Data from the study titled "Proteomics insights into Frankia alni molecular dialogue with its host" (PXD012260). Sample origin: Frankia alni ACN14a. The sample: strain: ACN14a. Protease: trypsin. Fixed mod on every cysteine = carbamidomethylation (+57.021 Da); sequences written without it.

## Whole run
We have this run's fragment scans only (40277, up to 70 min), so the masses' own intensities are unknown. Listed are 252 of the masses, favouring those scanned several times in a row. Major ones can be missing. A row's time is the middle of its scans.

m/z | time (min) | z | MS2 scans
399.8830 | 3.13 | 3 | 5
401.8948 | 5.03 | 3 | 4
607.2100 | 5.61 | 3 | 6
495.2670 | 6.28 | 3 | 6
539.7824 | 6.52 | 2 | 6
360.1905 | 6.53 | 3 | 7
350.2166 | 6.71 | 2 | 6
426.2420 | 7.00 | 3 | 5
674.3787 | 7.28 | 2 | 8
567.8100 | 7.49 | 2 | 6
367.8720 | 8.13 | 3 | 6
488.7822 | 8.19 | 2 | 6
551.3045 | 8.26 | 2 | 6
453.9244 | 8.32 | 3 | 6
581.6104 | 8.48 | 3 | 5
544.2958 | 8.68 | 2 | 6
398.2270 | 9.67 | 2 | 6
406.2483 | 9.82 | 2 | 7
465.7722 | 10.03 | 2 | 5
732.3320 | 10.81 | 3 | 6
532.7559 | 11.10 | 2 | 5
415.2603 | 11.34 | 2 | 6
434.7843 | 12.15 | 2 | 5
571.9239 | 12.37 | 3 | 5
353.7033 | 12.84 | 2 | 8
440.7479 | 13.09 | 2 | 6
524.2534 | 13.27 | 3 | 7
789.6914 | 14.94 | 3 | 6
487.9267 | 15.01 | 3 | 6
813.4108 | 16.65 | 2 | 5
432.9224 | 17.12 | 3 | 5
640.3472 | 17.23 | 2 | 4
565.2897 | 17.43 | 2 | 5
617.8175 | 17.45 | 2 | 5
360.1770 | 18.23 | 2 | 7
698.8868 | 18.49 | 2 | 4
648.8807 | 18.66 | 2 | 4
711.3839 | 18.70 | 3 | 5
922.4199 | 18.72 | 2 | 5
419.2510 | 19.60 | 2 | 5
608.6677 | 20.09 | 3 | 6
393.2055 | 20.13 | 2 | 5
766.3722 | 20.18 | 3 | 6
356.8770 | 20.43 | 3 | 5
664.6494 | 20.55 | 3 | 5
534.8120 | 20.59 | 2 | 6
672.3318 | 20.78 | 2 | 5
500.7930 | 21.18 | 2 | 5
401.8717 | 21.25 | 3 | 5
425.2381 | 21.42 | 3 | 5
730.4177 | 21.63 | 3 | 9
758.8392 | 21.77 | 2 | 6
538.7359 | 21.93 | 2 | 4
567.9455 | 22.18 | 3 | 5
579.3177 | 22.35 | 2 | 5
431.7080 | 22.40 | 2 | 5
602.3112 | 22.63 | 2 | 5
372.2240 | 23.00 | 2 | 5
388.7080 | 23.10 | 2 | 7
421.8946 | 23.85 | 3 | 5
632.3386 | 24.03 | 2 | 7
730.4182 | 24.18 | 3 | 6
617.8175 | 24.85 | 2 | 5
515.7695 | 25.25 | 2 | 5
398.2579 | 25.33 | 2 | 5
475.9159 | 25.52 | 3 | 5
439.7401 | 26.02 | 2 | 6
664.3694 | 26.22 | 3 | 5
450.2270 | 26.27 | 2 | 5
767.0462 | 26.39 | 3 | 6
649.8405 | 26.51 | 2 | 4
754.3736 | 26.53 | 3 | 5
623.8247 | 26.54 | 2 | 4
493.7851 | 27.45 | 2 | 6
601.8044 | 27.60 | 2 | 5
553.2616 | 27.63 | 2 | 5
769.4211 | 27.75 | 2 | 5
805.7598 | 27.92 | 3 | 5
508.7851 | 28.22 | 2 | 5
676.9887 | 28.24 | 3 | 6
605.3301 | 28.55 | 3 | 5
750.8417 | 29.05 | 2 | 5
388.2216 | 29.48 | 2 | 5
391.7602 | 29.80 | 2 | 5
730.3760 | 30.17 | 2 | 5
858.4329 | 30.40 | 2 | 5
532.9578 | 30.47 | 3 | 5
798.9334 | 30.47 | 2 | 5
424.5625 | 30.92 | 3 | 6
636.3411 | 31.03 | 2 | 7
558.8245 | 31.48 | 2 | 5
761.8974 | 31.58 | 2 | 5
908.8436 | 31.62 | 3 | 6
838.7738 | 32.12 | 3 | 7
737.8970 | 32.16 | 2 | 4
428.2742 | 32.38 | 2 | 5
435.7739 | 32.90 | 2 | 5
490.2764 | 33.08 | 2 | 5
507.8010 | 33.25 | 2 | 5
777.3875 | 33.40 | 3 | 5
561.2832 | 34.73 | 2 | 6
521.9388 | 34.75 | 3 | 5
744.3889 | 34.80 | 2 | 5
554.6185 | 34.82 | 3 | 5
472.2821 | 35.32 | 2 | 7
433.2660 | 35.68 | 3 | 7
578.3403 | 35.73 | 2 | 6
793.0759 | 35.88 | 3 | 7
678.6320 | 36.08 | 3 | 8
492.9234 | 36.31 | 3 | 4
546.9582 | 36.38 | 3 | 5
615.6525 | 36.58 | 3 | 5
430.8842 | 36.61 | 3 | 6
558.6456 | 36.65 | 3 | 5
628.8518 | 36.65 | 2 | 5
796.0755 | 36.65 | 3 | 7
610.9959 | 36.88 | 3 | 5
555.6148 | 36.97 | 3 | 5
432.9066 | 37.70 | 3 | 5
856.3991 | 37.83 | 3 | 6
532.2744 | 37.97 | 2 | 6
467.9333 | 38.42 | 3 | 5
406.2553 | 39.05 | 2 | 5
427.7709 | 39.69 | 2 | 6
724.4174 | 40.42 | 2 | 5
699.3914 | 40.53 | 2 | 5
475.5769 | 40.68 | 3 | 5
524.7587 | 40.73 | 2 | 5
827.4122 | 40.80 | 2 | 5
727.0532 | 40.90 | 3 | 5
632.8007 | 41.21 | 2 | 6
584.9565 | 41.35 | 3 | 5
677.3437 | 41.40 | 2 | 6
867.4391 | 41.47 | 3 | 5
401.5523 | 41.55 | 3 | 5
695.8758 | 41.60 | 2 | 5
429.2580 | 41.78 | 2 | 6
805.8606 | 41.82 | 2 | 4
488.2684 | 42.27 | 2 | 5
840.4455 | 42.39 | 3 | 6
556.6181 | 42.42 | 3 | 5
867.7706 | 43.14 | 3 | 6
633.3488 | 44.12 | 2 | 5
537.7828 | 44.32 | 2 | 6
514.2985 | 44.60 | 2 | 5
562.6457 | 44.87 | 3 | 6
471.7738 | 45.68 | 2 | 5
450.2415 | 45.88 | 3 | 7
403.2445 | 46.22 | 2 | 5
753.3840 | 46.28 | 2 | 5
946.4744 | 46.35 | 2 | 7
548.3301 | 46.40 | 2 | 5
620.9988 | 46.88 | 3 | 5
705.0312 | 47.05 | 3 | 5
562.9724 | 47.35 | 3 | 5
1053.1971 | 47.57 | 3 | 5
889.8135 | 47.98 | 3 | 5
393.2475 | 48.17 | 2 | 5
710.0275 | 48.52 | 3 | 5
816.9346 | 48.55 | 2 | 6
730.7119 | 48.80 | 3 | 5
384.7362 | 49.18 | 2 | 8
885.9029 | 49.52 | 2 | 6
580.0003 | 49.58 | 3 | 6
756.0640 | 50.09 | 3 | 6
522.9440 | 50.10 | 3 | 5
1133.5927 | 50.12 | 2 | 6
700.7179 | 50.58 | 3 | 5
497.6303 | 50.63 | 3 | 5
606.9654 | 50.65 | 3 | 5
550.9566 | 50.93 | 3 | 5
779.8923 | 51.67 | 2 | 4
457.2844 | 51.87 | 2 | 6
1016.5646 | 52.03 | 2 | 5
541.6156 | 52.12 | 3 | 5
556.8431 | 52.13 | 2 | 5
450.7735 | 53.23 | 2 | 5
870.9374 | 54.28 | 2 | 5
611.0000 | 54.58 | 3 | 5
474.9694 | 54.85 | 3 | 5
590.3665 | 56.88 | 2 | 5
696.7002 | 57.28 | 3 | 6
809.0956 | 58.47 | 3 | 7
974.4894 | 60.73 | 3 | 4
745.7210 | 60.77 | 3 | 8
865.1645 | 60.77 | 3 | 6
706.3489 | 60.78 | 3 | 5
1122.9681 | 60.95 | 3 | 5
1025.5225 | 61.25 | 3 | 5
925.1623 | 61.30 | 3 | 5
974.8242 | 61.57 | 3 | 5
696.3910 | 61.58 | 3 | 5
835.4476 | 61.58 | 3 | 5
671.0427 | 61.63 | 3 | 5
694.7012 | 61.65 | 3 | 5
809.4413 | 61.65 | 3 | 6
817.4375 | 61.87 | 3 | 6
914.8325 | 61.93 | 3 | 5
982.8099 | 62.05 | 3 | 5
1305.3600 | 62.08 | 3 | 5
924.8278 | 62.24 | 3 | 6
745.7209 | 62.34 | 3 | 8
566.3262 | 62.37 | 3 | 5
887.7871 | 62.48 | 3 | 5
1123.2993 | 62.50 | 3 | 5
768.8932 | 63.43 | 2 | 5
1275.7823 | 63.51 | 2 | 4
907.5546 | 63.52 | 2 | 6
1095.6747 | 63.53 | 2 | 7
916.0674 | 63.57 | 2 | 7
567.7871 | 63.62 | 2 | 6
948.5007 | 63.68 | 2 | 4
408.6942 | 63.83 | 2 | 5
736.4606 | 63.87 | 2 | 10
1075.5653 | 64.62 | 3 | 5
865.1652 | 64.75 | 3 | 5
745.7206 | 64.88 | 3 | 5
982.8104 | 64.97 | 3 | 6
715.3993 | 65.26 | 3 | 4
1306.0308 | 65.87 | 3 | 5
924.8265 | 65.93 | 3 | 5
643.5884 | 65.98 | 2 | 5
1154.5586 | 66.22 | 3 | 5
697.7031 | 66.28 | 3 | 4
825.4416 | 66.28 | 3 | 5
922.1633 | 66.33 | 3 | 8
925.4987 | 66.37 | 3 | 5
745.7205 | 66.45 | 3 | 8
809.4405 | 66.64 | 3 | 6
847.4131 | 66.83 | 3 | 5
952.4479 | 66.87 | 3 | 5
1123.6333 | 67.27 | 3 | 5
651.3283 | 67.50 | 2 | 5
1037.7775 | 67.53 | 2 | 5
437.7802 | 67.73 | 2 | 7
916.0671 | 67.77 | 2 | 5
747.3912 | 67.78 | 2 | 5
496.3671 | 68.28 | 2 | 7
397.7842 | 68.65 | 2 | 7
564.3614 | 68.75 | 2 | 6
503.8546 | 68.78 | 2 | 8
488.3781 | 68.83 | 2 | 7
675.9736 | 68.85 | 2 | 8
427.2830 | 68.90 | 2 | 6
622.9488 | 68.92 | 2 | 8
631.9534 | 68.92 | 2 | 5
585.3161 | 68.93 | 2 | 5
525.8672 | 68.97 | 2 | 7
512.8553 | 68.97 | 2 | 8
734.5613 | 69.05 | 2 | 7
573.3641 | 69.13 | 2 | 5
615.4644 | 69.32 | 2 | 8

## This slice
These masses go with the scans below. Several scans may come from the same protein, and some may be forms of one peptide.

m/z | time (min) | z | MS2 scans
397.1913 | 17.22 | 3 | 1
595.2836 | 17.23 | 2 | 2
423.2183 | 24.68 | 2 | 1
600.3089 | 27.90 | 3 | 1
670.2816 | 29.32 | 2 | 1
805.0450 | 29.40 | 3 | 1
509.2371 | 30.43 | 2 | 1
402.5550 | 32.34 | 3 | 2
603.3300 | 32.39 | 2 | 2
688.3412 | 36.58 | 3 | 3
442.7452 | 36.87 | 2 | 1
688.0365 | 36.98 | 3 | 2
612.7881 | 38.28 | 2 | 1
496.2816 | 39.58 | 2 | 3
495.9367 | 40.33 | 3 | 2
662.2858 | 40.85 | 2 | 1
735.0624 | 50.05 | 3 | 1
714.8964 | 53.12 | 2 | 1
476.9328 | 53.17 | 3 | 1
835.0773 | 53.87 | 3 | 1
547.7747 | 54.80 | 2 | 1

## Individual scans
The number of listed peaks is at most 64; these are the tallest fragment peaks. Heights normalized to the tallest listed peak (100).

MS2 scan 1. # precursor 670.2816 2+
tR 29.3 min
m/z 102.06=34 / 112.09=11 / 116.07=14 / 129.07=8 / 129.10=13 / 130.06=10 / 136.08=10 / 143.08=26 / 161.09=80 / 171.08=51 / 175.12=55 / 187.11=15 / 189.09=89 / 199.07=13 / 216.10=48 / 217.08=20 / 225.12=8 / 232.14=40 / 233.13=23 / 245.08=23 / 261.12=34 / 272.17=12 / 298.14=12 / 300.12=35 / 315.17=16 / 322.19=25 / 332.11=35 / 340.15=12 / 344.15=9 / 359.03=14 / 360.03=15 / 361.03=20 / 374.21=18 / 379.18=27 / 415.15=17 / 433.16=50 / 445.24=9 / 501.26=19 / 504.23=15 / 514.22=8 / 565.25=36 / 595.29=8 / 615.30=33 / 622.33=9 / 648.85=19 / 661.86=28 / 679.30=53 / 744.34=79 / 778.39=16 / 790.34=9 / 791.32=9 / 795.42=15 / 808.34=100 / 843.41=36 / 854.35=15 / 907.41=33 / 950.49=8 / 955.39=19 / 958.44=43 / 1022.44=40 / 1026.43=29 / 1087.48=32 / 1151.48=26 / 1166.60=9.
Candidates, best first:
1. TSEDVENWM(ox)GR 99%
Annotated peaks: 102.06 immonium E, 112.09 immonium R-NH3, 161.09 a2, 171.08 b2-H2O, 175.12 y1, 189.09 b2, 199.07 SE-H2O internal, 217.08 SE internal, 232.14 y2, 245.08 ED internal, 300.12 b3-H2O, 332.11 SED internal, 340.15 y5(2+), 344.15 EDV internal, 379.18 y3, 415.15 b4-H2O, 433.16 b4, 501.26 y4-CH4SO, 514.22 b5-H2O, 565.25 y4, 615.30 y5-CH4SO, 679.30 y5, 744.34 y6-CH4SO, 790.34 y6-H2O, 791.32 y6-NH3, 808.34 y6, 843.41 y7-CH4SO, 907.41 y7, 958.44 y8-CH4SO, 1022.44 y8, 1087.48 y9-CH4SO, 1151.48 y9

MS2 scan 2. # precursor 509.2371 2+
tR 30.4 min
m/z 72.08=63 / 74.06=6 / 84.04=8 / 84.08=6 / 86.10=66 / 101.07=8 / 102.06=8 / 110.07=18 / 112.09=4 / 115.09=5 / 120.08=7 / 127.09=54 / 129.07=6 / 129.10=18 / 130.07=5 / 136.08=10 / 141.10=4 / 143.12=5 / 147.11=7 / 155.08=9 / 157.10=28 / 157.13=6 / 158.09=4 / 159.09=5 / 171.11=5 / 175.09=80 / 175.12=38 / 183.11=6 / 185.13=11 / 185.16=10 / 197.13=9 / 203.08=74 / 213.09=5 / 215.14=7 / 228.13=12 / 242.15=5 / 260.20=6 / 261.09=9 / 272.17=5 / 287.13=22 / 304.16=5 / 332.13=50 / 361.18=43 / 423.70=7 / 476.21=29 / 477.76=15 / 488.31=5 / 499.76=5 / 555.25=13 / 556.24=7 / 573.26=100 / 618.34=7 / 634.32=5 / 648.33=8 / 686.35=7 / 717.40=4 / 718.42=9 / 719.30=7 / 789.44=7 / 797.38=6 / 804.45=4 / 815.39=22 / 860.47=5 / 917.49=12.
Candidates, best first:
1. AMELPN(deam)GER 99%
Annotated peaks: 84.04 immonium E-H2O, 86.10 immonium L/I, 102.06 immonium E, 112.09 immonium R-NH3, 158.09 y1-NH3, 175.09 a2, 175.12 y1, 203.08 b2, 213.09 PN(deam) internal, 261.09 ME internal, 287.13 y5(2+), 304.16 y2, 332.13 b3, 361.18 y3, 476.21 y4, 555.25 y5-H2O, 556.24 y5-NH3, 573.26 y5, 686.35 y6, 797.38 y7-H2O, 815.39 y7

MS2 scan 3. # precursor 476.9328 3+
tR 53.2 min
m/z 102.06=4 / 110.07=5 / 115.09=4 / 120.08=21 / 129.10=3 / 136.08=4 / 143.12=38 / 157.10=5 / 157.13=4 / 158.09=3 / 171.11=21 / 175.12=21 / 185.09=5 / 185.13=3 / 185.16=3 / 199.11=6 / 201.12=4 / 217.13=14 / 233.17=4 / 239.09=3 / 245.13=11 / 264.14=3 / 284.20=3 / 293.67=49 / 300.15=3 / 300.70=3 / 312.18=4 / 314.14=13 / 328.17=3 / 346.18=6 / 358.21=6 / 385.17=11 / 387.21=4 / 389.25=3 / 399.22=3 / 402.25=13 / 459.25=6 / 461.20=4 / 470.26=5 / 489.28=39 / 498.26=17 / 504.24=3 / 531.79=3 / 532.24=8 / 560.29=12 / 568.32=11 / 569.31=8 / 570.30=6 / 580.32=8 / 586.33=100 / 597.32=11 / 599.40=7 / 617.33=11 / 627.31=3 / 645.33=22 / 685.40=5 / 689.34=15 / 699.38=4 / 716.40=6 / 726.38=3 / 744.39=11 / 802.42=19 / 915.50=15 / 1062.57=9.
Candidates, best first:
1. FPTDALVVPSGGLR 99%
Annotated peaks: 120.08 immonium F, 157.10 PS-CO internal, 157.13 AL-CO internal, 158.09 y1-NH3, 175.12 y1, 185.09 PS internal, 185.13 AL internal, 199.11 PT internal, 217.13 a2, 245.13 b2, 284.20 ALV internal, 293.67 y6(2+), 300.15 DAL internal, 314.14 PTD internal, 328.17 b3-H2O, 346.18 b3, 385.17 PTDA internal, 399.22 DALV internal, 402.25 y4, 461.20 b4, 489.28 y5, 498.26 PTDAL internal, 504.24 a5, 532.24 b5, 568.32 y6-H2O, 586.33 y6, 597.32 PTDALV internal, 617.33 a6, 627.31 b6-H2O, 645.33 b6, 685.40 y7, 716.40 a7, 726.38 b7-H2O, 744.39 b7
Probable second peptide in the scan: AVTPFLLETFHR [z=3] - 171.11 b2, 312.18 y2, 560.29 y4, 689.34 y5, 802.42 y6, 915.50 y7, 1062.57 y8

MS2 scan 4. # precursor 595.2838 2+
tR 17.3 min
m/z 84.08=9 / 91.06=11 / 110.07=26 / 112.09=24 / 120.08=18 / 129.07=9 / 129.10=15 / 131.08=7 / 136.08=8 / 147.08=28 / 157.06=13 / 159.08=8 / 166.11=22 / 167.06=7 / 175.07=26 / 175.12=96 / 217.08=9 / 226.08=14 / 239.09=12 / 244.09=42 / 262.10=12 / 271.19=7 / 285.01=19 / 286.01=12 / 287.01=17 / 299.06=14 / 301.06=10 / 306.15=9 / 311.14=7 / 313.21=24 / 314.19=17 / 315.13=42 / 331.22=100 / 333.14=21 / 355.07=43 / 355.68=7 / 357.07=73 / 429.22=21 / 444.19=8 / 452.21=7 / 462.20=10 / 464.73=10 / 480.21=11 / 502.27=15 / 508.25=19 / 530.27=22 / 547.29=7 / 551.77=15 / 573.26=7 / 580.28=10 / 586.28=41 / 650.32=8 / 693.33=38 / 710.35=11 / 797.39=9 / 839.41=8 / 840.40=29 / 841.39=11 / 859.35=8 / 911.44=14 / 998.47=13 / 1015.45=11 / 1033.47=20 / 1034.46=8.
Candidates, best first:
1. SSSAFYTDRR 99%
Annotated peaks: 112.09 immonium R-NH3, 120.08 immonium F, 131.08 SA-CO internal, 136.08 immonium Y, 147.08 a2, 157.06 b2-H2O, 159.08 SA internal, 175.07 b2, 175.12 y1, 217.08 TD internal, 244.09 b3-H2O, 262.10 b3, 306.15 SAF internal, 311.14 FY internal, 313.21 y2-H2O, 314.19 y2-NH3, 315.13 b4-H2O, 331.22 y2, 333.14 b4, 355.68 y5(2+), 429.22 y6(2+), 452.21 a5, 462.20 b5-H2O, 464.73 y7(2+), 480.21 b5, 508.25 y8(2+), 530.27 y4-NH3, 547.29 y4, 551.77 y9(2+), 586.28 p-H2O(2+), 693.33 y5-NH3, 710.35 y5, 839.41 y6-H2O, 840.40 y6-NH3, 859.35 b8, 911.44 y7-NH3, 998.47 y8-NH3, 1015.45 b9

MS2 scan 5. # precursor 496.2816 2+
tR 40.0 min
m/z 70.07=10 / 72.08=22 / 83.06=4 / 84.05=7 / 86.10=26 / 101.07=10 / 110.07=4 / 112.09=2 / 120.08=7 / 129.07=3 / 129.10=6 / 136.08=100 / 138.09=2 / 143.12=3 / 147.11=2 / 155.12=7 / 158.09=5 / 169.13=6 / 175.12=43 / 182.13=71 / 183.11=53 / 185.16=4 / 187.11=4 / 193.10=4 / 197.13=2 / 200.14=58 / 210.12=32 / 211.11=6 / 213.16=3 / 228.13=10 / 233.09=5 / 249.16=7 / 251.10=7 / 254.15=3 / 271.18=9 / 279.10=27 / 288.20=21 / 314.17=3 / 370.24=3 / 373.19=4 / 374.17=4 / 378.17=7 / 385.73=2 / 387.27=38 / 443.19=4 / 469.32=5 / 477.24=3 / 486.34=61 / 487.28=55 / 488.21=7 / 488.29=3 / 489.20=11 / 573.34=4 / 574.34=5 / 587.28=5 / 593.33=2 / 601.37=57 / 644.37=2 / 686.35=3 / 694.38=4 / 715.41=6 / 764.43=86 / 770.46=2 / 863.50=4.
Candidates, best first:
1. QVYDVVLR 99%
Annotated peaks: 72.08 immonium V, 84.05 immonium Q-NH3, 86.10 immonium L/I, 101.07 a1, 112.09 immonium R-NH3, 136.08 immonium Y, 158.09 y1-NH3, 175.12 y1, 185.16 VL-CO internal, 200.14 a2, 210.12 b2-H2O, 211.11 b2-NH3, 213.16 VL internal, 228.13 b2, 251.10 YD-CO internal, 271.18 y2-NH3, 279.10 YD internal, 288.20 y2, 314.17 DVV internal, 370.24 y3-NH3, 373.19 b3-H2O, 374.17 b3-NH3, 378.17 VYD internal, 387.27 y3, 477.24 VYDV internal, 486.34 y4, 487.28 p-H2O(2+), 488.21 b4-H2O, 489.20 b4-NH3, 587.28 b5-H2O, 601.37 y5, 686.35 b6-H2O, 764.43 y6, 863.50 y7

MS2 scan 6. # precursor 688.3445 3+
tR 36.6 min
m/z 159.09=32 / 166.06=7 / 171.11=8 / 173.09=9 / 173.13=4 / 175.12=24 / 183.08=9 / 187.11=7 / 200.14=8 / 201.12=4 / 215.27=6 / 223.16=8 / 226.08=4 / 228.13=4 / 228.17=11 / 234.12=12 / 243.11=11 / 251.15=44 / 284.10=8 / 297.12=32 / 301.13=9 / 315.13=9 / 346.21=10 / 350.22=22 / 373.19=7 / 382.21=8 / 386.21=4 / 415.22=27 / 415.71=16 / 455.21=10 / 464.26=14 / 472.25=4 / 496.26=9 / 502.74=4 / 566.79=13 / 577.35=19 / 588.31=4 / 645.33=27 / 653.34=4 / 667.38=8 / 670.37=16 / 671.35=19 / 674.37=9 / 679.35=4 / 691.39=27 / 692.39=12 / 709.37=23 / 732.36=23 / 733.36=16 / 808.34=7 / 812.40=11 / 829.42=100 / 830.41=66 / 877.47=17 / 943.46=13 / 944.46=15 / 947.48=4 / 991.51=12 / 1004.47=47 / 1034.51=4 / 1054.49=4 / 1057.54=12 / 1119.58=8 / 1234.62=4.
Candidates, best first: unidentified
Seems to contain ions of: LHVNLNWNQNPSGGQQQK [z=3] - 251.15 b2, 350.22 b3, 464.26 b4, 577.35 b5, 588.31 y5, 645.33 y6, 691.39 b6, 732.36 y7, 829.42 y8, 877.47 b7, 943.46 y9, 991.51 b8

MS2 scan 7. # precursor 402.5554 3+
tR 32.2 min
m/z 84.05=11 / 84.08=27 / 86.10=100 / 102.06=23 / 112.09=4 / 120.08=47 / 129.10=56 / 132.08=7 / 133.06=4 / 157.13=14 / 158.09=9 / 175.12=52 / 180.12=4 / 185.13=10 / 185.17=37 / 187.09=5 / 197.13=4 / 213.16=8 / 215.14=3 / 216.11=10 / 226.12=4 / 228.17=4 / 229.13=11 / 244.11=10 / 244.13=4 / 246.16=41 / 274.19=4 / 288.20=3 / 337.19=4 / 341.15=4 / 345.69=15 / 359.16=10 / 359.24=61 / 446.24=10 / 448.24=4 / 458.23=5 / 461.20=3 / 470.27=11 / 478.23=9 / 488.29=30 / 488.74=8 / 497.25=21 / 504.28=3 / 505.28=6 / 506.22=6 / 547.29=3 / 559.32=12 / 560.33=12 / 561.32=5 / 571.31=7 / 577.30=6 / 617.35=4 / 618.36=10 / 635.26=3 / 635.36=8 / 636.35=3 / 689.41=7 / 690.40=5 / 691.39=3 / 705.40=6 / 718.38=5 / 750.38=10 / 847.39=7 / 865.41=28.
Candidates, best first:
1. LVKDDFEIAR 99%
Annotated peaks: 84.05 immonium E-H2O, 84.08 immonium K-NH3, 86.10 immonium L/I, 102.06 immonium E, 112.09 immonium R-NH3, 120.08 immonium F, 157.13 IA-CO internal, 158.09 y1-NH3, 175.12 y1, 180.12 y3(2+), 185.13 IA internal, 185.17 a2, 213.16 b2, 228.17 VK internal, 229.13 y2-NH3, 244.13 KD internal, 246.16 y2, 359.24 y3, 458.23 VKDD internal, 470.27 y4-H2O, 488.29 y4, 488.74 y8-NH3(2+), 497.25 y8(2+), 571.31 b5, 718.38 b6, 750.38 y6, 847.39 y7-H2O, 865.41 y7

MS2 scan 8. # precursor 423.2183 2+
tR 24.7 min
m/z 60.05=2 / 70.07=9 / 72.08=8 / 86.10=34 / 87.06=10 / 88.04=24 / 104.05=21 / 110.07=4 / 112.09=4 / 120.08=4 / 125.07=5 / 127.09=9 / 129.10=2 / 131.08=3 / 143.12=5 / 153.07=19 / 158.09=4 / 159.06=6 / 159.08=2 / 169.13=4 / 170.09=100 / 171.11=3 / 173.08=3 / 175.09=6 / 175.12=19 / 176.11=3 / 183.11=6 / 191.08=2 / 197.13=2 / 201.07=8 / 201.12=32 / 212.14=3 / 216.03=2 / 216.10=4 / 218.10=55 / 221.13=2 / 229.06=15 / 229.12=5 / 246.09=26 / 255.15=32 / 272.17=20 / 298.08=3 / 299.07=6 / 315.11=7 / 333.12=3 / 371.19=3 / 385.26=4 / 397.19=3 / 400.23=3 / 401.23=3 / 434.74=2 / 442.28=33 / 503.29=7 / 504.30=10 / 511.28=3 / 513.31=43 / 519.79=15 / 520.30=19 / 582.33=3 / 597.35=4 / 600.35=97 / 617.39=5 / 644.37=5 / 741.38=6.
Candidates, best first:
1. NMSAGLPR 99%
Annotated peaks: 60.05 immonium S, 70.07 immonium P, 86.10 immonium L/I, 87.06 a1, 104.05 immonium M, 112.09 immonium R-NH3, 131.08 SA-CO internal, 143.12 GL-CO internal, 158.09 y1-NH3, 159.08 SA internal, 171.11 GL internal, 175.12 y1, 216.10 SAG internal, 218.10 a2, 229.06 b2-NH3, 246.09 b2, 255.15 y2-NH3, 272.17 y2, 315.11 b3-H2O, 333.12 b3, 385.26 y3, 442.28 y4, 513.31 y5, 582.33 y6-H2O, 600.35 y6

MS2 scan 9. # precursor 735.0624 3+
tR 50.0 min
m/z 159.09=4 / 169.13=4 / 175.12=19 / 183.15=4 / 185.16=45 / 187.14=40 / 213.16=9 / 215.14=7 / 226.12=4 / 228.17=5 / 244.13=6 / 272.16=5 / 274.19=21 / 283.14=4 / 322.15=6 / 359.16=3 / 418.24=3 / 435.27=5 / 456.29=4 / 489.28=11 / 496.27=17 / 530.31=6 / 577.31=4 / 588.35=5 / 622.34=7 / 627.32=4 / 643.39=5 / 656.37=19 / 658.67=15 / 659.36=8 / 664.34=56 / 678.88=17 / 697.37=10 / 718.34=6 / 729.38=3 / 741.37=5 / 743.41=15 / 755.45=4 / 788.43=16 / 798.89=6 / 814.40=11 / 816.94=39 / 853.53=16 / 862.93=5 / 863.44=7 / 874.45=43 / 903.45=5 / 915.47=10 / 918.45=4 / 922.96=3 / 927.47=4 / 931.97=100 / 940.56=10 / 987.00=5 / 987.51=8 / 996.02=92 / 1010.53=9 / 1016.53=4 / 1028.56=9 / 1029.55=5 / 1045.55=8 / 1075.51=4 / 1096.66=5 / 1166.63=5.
Compared with scan 7, this peptide measures about 997.52 Da heavier. Shared peaks include scan 7's b2 and y1. Moved by the same mass, divided by the ion's charge: scan 7's y3(2+) to 678.88 (y13(2+) here), y8(2+) to 996.02 (y18(2+) here).
Candidates, best first:
1. LVKDDFEIARLDEAVAATAR 99%
Annotated peaks: 175.12 y1, 185.16 a2, 213.16 b2, 228.17 VK internal, 244.13 KD internal, 359.16 KDD internal, 418.24 y4, 489.28 y5, 588.35 y6, 622.34 y12(2+), 664.34 y18(3+), 678.88 y13(2+), 697.37 y19(3+), 743.41 y14(2+), 788.43 y8, 816.94 y15(2+), 874.45 y16(2+), 903.45 y9, 922.96 y17-H2O(2+), 931.97 y17(2+), 987.00 y18-H2O(2+), 987.51 y18-H2O(2+)+i, 996.02 y18(2+), 1016.53 y10, 1045.55 y19(2+)

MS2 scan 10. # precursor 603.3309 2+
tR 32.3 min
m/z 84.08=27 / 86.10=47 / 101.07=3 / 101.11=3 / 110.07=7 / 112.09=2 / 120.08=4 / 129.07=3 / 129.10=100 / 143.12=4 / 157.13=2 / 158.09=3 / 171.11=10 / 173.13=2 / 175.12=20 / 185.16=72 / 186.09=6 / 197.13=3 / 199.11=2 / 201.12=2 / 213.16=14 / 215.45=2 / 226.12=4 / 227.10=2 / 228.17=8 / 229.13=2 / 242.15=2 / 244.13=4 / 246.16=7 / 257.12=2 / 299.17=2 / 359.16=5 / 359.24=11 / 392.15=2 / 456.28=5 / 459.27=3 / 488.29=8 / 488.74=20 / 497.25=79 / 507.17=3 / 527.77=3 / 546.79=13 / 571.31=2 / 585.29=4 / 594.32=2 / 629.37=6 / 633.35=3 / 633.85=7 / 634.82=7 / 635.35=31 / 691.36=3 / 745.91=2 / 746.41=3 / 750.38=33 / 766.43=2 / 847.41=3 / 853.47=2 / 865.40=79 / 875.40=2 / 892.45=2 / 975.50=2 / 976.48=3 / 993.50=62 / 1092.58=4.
The same neutral mass as scan 7, in a different charge state and at about the same time. Shared peaks include scan 7's b5, y1, y2, y3, y4, y6, y7 and y8(2+).
Candidates, best first:
1. LVKDDFEIAR 99%
Annotated peaks: 84.08 immonium K-NH3, 86.10 immonium L/I, 101.11 immonium K, 112.09 immonium R-NH3, 120.08 immonium F, 158.09 y1-NH3, 175.12 y1, 185.16 a2, 213.16 b2, 228.17 VK internal, 229.13 y2-NH3, 244.13 KD internal, 246.16 y2, 359.16 KDD internal, 359.24 y3, 392.15 DFE internal, 456.28 b4, 488.29 y4, 488.74 y8-NH3(2+), 497.25 y8(2+), 507.17 DDFE internal, 546.79 y9(2+), 571.31 b5, 635.35 y5, 750.38 y6, 865.40 y7, 975.50 y8-H2O, 976.48 y8-NH3, 993.50 y8, 1092.58 y9
Probable second peptide in the scan: LGAGQIVDSNSHGIAAAAR [z=3] - 171.11 b2, 242.15 b3, 299.17 b4, 459.27 y5, 629.37 y7, 766.43 y8

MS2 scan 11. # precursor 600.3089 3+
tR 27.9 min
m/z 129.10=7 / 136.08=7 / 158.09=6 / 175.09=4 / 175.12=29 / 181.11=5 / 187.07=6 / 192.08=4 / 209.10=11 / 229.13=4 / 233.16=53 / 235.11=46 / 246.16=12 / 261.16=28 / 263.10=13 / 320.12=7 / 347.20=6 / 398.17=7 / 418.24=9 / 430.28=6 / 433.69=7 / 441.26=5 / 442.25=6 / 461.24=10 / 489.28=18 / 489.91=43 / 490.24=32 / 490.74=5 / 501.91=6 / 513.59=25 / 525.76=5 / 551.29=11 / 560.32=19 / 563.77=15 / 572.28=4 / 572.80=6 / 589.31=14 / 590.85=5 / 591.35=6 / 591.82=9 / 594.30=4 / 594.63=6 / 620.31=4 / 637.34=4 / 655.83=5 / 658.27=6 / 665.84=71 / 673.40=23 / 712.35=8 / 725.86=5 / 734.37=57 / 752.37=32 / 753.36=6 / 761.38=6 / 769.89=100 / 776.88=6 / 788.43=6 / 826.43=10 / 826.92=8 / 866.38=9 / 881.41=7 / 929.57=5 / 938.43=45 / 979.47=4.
Candidates, best first:
1. FLAHGERAEDLAAATAR 99%
Annotated peaks: 158.09 y1-NH3, 175.12 y1, 181.11 AH-CO internal, 187.07 GE internal, 209.10 AH internal, 229.13 y2-NH3, 233.16 a2, 246.16 y2, 261.16 b2, 347.20 y3, 418.24 y4, 489.28 y5, 489.91 y14(3+), 513.59 y15(3+), 551.29 y16(3+), 560.32 y6, 563.77 b10(2+), 572.80 y11(2+), 594.30 p-H2O(3+), 594.63 p-NH3(3+), 620.31 b11(2+), 655.83 b12(2+), 665.84 y13(2+), 673.40 y7, 725.86 y14-NH3(2+), 734.37 y14(2+), 761.38 y15-NH3(2+), 769.89 y15(2+), 788.43 y8, 826.43 y16(2+)

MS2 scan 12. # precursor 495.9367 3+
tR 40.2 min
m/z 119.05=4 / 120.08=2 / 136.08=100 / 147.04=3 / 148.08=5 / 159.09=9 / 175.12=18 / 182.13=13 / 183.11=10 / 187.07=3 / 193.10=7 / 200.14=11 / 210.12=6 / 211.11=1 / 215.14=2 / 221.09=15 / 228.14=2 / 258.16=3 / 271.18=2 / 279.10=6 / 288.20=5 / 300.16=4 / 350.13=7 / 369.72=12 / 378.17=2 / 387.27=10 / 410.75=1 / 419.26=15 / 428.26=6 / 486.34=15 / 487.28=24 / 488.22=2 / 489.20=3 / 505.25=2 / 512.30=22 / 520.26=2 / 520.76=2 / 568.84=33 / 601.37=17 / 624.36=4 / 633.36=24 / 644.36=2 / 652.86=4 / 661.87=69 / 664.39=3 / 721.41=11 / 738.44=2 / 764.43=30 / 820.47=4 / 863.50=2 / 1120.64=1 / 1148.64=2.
Candidates, best first:
1. YGELWVGPRPGVR 99%
Annotated peaks: 136.08 immonium Y, 159.09 immonium W, 175.12 y1, 187.07 GE internal, 193.10 a2, 221.09 b2, 350.13 b3, 369.72 y7(2+), 410.75 y8-NH3(2+), 419.26 y8(2+), 428.26 y4, 512.30 y9(2+), 568.84 y10(2+), 624.36 y11-H2O(2+), 633.36 y11(2+), 652.86 y12-H2O(2+), 661.87 y12(2+), 664.39 y6-NH3, 721.41 y7-NH3, 738.44 y7, 820.47 y8-NH3
Probable second peptide in the scan: QVYDVVLR [z=2] - 228.14 b2, 288.20 y2, 387.27 y3, 486.34 y4, 601.37 y5, 764.43 y6, 863.50 y7

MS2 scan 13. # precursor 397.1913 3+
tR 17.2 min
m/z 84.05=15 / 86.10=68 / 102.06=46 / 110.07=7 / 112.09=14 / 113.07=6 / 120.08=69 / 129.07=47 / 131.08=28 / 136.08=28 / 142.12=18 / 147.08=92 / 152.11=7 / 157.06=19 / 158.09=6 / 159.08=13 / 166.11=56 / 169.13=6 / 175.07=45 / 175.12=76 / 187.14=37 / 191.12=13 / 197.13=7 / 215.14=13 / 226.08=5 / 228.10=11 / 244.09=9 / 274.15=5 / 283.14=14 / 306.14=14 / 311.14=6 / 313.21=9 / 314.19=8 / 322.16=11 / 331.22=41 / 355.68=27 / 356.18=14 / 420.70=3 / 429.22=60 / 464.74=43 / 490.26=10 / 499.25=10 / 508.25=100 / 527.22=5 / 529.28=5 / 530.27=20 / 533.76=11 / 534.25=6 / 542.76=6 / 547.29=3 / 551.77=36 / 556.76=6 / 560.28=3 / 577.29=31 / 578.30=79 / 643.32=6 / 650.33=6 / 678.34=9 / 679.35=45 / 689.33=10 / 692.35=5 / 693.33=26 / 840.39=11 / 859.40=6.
The same neutral mass as scan 4, in a different charge state and at about the same time. The peaks in common include that scan's y1, y2, y4, y5(2+), y6(2+), y7(2+), y8(2+) and y9(2+).
Candidates, best first:
1. SSSAFYTDRR 99%
Annotated peaks: 112.09 immonium R-NH3, 120.08 immonium F, 131.08 SA-CO internal, 136.08 immonium Y, 147.08 a2, 157.06 b2-H2O, 158.09 y1-NH3, 159.08 SA internal, 166.11 y2(2+), 175.07 b2, 175.12 y1, 244.09 b3-H2O, 274.15 y4(2+), 283.14 FY-CO internal, 306.14 SAF internal, 311.14 FY internal, 313.21 y2-H2O, 314.19 y2-NH3, 331.22 y2, 355.68 y5(2+), 420.70 y6-NH3(2+), 429.22 y6(2+), 464.74 y7(2+), 499.25 y8-H2O(2+), 508.25 y8(2+), 527.22 FYTD internal, 529.28 y4-H2O, 530.27 y4-NH3, 547.29 y4, 551.77 y9(2+), 692.35 y5-H2O, 693.33 y5-NH3

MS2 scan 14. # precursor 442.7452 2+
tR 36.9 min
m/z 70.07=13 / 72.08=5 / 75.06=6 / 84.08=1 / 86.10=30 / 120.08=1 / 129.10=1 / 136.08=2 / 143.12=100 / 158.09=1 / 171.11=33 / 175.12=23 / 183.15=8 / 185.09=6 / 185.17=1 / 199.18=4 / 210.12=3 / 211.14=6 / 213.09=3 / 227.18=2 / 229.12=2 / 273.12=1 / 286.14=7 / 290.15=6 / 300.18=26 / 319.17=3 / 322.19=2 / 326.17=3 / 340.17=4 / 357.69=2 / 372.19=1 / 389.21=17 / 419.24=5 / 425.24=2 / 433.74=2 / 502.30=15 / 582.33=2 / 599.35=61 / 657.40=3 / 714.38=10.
Candidates, best first:
1. GIDPLVDR 99%
Annotated peaks: 70.07 immonium P, 72.08 immonium V, 86.10 immonium L/I, 143.12 a2, 158.09 y1-NH3, 171.11 b2, 175.12 y1, 183.15 PL-CO internal, 185.09 DP-CO internal, 211.14 PL internal, 213.09 DP internal, 229.12 ID internal, 273.12 y2-NH3, 286.14 b3, 290.15 y2, 300.18 y5(2+), 326.17 IDP internal, 357.69 y6(2+), 372.19 y3-NH3, 389.21 y3, 425.24 DPLV internal, 433.74 p-H2O(2+), 502.30 y4, 582.33 y5-NH3, 599.35 y5, 714.38 y6

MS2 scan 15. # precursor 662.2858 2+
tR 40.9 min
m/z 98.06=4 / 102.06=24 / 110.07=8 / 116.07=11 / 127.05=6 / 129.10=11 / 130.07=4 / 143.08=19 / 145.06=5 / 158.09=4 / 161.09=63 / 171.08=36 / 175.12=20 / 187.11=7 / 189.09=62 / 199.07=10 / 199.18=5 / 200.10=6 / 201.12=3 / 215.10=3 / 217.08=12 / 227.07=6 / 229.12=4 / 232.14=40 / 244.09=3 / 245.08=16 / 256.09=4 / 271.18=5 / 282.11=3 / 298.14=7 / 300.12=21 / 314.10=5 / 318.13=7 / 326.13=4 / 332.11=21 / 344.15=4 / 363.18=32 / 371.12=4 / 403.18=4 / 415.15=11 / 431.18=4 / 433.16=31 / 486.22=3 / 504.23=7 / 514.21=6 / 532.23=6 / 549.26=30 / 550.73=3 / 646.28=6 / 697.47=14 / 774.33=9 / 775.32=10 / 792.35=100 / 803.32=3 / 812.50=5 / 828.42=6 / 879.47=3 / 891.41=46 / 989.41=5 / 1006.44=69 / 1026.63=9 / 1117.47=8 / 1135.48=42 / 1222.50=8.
Against scan 1, the neutral mass is about 15.99 Da lighter. Recurring here: scan 1's b2, b4, y1 and y2. Moved by the same mass: that scan's y3 to 363.18, y4 to 549.26, y6 to 792.35, y7 to 891.41, y8 to 1006.44.
Candidates, best first:
1. TSEDVENWMGR 99%
Annotated peaks: 102.06 immonium E, 158.09 y1-NH3, 161.09 a2, 171.08 b2-H2O, 175.12 y1, 187.11 DV-CO internal, 189.09 b2, 199.07 SE-H2O internal, 201.12 VE-CO internal, 215.10 DV internal, 217.08 SE internal, 227.07 ED-H2O internal, 229.12 VE internal, 232.14 y2, 244.09 EN internal, 245.08 ED internal, 300.12 b3-H2O, 314.10 SED-H2O internal, 318.13 b3, 326.13 EDV-H2O internal, 332.11 SED internal, 344.15 EDV internal, 363.18 y3, 415.15 b4-H2O, 431.18 SEDV internal, 433.16 b4, 504.23 a5, 514.21 b5-H2O, 532.23 b5, 549.26 y4, 646.28 y5-NH3, 774.33 y6-H2O, 792.35 y6, 891.41 y7, 989.41 y8-NH3, 1006.44 y8, 1117.47 y9-H2O, 1135.48 y9

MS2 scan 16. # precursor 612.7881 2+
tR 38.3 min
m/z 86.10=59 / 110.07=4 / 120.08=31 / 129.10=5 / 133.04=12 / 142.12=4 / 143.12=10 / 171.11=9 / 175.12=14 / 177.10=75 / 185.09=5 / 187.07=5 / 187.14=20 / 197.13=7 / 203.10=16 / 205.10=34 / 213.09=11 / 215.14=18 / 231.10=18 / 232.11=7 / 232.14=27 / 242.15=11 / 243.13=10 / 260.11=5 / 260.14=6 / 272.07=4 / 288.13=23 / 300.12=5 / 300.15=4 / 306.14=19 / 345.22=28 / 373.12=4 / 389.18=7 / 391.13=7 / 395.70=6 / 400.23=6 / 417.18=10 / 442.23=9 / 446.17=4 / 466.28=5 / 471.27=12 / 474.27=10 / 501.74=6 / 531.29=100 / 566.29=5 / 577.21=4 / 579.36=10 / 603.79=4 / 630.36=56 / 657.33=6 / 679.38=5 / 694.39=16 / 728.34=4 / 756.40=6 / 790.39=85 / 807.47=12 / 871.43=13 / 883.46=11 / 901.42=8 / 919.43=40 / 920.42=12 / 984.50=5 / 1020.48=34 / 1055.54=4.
Candidates, best first:
1. GFTECVGEIGR 99%
Annotated peaks: 86.10 immonium L/I, 120.08 immonium F, 133.04 immonium C(cam), 143.12 IG-CO internal, 171.11 IG internal, 175.12 y1, 177.10 a2, 187.07 GE internal, 203.10 TE-CO internal, 205.10 b2, 213.09 TE-H2O internal, 215.14 EI-CO internal, 231.10 TE internal, 232.11 CV-CO internal, 232.14 y2, 243.13 EI internal, 260.11 CV internal, 288.13 b3-H2O, 300.15 GEI internal, 306.14 b3, 345.22 y3, 373.12 TEC-H2O internal, 391.13 TEC internal, 395.70 y7(2+), 417.18 b4-H2O, 474.27 y4, 501.74 y9-H2O(2+), 531.29 y5, 577.21 b5-H2O, 630.36 y6, 790.39 y7, 901.42 y8-H2O, 919.43 y8, 1020.48 y9

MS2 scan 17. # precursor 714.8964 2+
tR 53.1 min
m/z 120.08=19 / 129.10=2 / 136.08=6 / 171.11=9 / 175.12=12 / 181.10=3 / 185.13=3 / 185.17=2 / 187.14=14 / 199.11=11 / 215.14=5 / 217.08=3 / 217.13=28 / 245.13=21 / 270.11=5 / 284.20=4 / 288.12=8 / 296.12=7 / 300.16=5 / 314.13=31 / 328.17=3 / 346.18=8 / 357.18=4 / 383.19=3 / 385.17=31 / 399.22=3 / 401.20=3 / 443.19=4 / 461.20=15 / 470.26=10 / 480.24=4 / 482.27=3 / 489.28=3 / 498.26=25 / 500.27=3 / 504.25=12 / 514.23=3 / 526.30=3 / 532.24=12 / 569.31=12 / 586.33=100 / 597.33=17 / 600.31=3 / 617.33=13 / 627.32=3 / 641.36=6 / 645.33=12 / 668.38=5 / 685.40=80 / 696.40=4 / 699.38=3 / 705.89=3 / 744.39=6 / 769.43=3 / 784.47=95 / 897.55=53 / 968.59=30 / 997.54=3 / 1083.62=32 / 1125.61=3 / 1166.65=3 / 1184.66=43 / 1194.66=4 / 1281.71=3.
The same neutral mass as scan 3, in a different charge state and at about the same time. Shared peaks include scan 3's b4, b5, b6, b7, y1, y5, y6 and y7.
Candidates, best first:
1. FPTDALVVPSGGLR 99%
Annotated peaks: 120.08 immonium F, 171.11 GL internal, 175.12 y1, 181.10 PT-H2O internal, 185.13 AL internal, 199.11 PT internal, 217.08 TD internal, 217.13 a2, 245.13 b2, 270.11 TDA-H2O internal, 284.20 ALV internal, 288.12 TDA internal, 296.12 PTD-H2O internal, 300.16 DAL internal, 314.13 PTD internal, 328.17 b3-H2O, 346.18 b3, 385.17 PTDA internal, 399.22 DALV internal, 401.20 TDAL internal, 443.19 b4-H2O, 461.20 b4, 489.28 y5, 498.26 PTDAL internal, 504.25 a5, 514.23 b5-H2O, 532.24 b5, 569.31 y6-NH3, 586.33 y6, 597.33 PTDALV internal, 617.33 a6, 627.32 b6-H2O, 641.36 y13(2+), 645.33 b6, 685.40 y7, 705.89 p-H2O(2+), 744.39 b7, 784.47 y8, 897.55 y9, 968.59 y10, 1083.62 y11, 1166.65 y12-H2O, 1184.66 y12, 1281.71 y13

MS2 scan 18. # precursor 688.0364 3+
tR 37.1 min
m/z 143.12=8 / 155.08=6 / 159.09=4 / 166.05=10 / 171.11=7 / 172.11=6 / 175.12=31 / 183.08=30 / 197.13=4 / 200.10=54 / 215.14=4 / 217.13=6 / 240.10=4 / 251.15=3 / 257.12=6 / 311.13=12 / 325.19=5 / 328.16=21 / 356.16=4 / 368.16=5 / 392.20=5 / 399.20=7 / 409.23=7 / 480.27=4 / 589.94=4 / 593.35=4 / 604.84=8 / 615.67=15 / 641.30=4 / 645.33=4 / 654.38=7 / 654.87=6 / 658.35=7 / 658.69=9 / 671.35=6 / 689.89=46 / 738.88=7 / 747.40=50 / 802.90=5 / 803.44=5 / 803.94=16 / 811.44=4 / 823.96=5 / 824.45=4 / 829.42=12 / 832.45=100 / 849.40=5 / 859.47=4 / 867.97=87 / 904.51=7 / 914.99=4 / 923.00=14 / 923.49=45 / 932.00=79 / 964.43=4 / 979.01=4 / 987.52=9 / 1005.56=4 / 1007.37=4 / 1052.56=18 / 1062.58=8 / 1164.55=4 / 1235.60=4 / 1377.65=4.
Candidates, best first:
1. AQQAGIDAVRPGASFLAPHR 99%
Annotated peaks: 143.12 GI-CO internal, 155.08 PG internal, 171.11 GI internal, 172.11 a2, 175.12 y1, 183.08 b2-NH3, 200.10 b2, 257.12 QQ internal, 311.13 b3-NH3, 328.16 b3, 392.20 y3-NH3, 399.20 b4, 409.23 y3, 480.27 y4, 593.35 y5, 604.84 y11(2+), 689.89 y13(2+), 738.88 y14-NH3(2+), 747.40 y14(2+), 803.94 y15(2+), 832.45 y16(2+), 867.97 y17(2+), 923.00 y18-H2O(2+), 923.49 y18-NH3(2+), 932.00 y18(2+), 987.52 y19-NH3(2+), 1052.56 y10

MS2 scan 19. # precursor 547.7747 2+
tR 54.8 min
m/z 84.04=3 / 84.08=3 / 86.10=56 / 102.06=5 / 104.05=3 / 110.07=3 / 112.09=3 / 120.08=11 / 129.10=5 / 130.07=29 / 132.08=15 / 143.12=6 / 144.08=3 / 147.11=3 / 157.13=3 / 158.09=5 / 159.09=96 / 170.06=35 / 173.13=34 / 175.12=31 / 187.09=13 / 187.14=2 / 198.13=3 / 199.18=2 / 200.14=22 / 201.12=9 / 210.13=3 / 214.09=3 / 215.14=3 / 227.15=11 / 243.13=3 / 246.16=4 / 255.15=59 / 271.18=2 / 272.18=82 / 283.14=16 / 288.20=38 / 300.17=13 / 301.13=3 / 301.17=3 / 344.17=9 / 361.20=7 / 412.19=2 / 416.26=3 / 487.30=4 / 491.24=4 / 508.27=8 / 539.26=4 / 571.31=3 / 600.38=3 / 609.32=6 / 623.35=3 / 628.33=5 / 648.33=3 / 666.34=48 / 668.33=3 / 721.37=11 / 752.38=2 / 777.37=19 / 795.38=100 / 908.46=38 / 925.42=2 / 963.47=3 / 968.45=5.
Candidates, best first:
1. WLEGTFWR 99%
Annotated peaks: 84.04 immonium E-H2O, 86.10 immonium L/I, 102.06 immonium E, 112.09 immonium R-NH3, 120.08 immonium F, 158.09 y1-NH3, 159.09 immonium W, 175.12 y1, 215.14 LE-CO internal, 243.13 LE internal, 272.18 a2, 300.17 b2, 344.17 y2-NH3, 361.20 y2, 491.24 y3-NH3, 508.27 y3, 539.26 p-NH3(2+), 609.32 y4, 648.33 y5-H2O, 666.34 y5, 777.37 y6-H2O, 795.38 y6, 908.46 y7

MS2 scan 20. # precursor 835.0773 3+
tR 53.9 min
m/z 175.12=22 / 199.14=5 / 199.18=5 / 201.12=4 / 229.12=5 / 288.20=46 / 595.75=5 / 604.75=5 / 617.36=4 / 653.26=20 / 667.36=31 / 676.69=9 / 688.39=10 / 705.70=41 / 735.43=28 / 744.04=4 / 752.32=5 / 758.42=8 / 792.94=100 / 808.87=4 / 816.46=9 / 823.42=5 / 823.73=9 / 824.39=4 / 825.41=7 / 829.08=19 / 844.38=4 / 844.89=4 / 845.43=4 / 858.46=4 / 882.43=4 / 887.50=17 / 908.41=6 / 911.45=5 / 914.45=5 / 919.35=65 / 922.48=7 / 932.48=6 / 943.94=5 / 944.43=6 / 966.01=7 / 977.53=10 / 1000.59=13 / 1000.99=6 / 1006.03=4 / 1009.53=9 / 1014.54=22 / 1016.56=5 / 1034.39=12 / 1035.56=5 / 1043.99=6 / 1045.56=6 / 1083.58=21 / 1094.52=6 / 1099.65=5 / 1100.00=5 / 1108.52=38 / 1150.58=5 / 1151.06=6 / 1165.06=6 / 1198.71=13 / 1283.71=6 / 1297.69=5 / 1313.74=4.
Candidates, best first:
1. WSDDRSGDDRDVVLAQALSELR 99%
Annotated peaks: 175.12 y1, 199.14 VV internal, 201.12 LS internal, 288.20 y2, 595.75 b10(2+), 617.36 y5, 653.26 b11(2+), 688.39 y6, 705.70 y19(3+), 735.43 y13(2+), 744.04 y20(3+), 752.32 b13(2+), 792.94 y14(2+), 808.87 b14(2+), 816.46 y7, 829.08 p-H2O(3+), 844.38 b15(2+), 887.50 y8, 908.41 b16(2+), 919.35 b8, 922.48 y17(2+), 943.94 b17(2+), 1000.59 y9, 1034.39 b9, 1043.99 b19(2+), 1099.65 y10, 1100.00 b20-NH3(2+), 1108.52 b20(2+), 1150.58 y21-NH3(2+), 1165.06 b21(2+), 1198.71 y11, 1313.74 y12

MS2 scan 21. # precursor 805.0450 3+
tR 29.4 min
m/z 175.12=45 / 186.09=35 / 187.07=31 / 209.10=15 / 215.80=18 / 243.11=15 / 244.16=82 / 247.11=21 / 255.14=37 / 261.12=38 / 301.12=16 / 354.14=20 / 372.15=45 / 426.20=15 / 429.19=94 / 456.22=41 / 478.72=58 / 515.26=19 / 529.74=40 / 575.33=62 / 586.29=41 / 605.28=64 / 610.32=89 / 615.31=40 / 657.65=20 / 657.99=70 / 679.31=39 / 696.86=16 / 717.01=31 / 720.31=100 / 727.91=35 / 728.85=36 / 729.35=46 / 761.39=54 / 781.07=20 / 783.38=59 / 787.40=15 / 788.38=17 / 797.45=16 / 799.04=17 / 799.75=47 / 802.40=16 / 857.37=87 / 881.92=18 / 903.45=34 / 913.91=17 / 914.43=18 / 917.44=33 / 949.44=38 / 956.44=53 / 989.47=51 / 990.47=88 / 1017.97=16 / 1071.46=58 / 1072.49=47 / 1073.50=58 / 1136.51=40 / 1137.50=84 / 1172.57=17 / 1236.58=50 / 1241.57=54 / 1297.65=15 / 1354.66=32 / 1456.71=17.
Candidates, best first:
1. YTLHATSHM(ox)LGLDVHDCAQAR picked at isotope +1 99%
Annotated peaks: 175.12 y1, 247.11 b2-H2O, 429.19 y7(2+), 456.22 b8(2+), 478.72 y8(2+), 515.26 b4, 529.74 b9(2+), 586.29 b5, 605.28 y5, 720.31 y6, 728.85 b13(2+), 729.35 b13(2+)+i, 783.38 p-CH4SO(3+), 799.04 p-NH3(3+), 857.37 y7, 881.92 y16-CH4SO(2+), 913.91 y16(2+), 917.44 y17-CH4SO(2+), 949.44 y17(2+), 956.44 y8, 1017.97 y18(2+), 1071.46 y9, 1241.57 y11, 1354.66 y12, 1456.71 b13

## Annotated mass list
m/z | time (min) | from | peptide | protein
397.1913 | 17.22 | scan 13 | SSSAFYTDRR | pepP
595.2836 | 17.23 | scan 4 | SSSAFYTDRR | pepP
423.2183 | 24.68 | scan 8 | NMSAGLPR | pepP
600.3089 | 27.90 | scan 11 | FLAHGERAEDLAAATAR | Uncharacterized protein (Q0RND0)
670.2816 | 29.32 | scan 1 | TSEDVENWM(ox)GR | pepP
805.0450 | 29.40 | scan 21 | YTLHATSHM(ox)LGLDVHDCAQAR picked at isotope +1 | pepP
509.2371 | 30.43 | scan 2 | AMELPN(deam)GER | pepP
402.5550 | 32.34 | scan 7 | LVKDDFEIAR | pepP
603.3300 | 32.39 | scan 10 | LVKDDFEIAR | pepP
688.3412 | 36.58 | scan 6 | unassigned | -
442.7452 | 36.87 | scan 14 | GIDPLVDR | pepP
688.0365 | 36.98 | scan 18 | AQQAGIDAVRPGASFLAPHR | pepP
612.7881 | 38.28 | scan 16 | GFTECVGEIGR | pepP
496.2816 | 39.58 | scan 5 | QVYDVVLR | pepP
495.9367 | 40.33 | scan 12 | YGELWVGPRPGVR | pepP
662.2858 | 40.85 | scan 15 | TSEDVENWMGR | pepP
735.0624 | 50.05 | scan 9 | LVKDDFEIARLDEAVAATAR | pepP
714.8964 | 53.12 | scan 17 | FPTDALVVPSGGLR | pepP
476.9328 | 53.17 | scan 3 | FPTDALVVPSGGLR | pepP
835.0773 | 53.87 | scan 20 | WSDDRSGDDRDVVLAQALSELR | pepP
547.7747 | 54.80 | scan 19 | WLEGTFWR | pepP

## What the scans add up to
- Scans 1, 2, 3, 4, 5, 7, 8, 9, 10, 12, 13, 14, 15, 16, 17, 18, 19, 20 and 21: 15 peptides of Xaa-Pro aminopeptidase (pepP, Q0RDZ5). These scans cover residues 5-18, 70-92, 125-132, 137-206, 277-304, 343-363 and 417-435 of its 439 residues.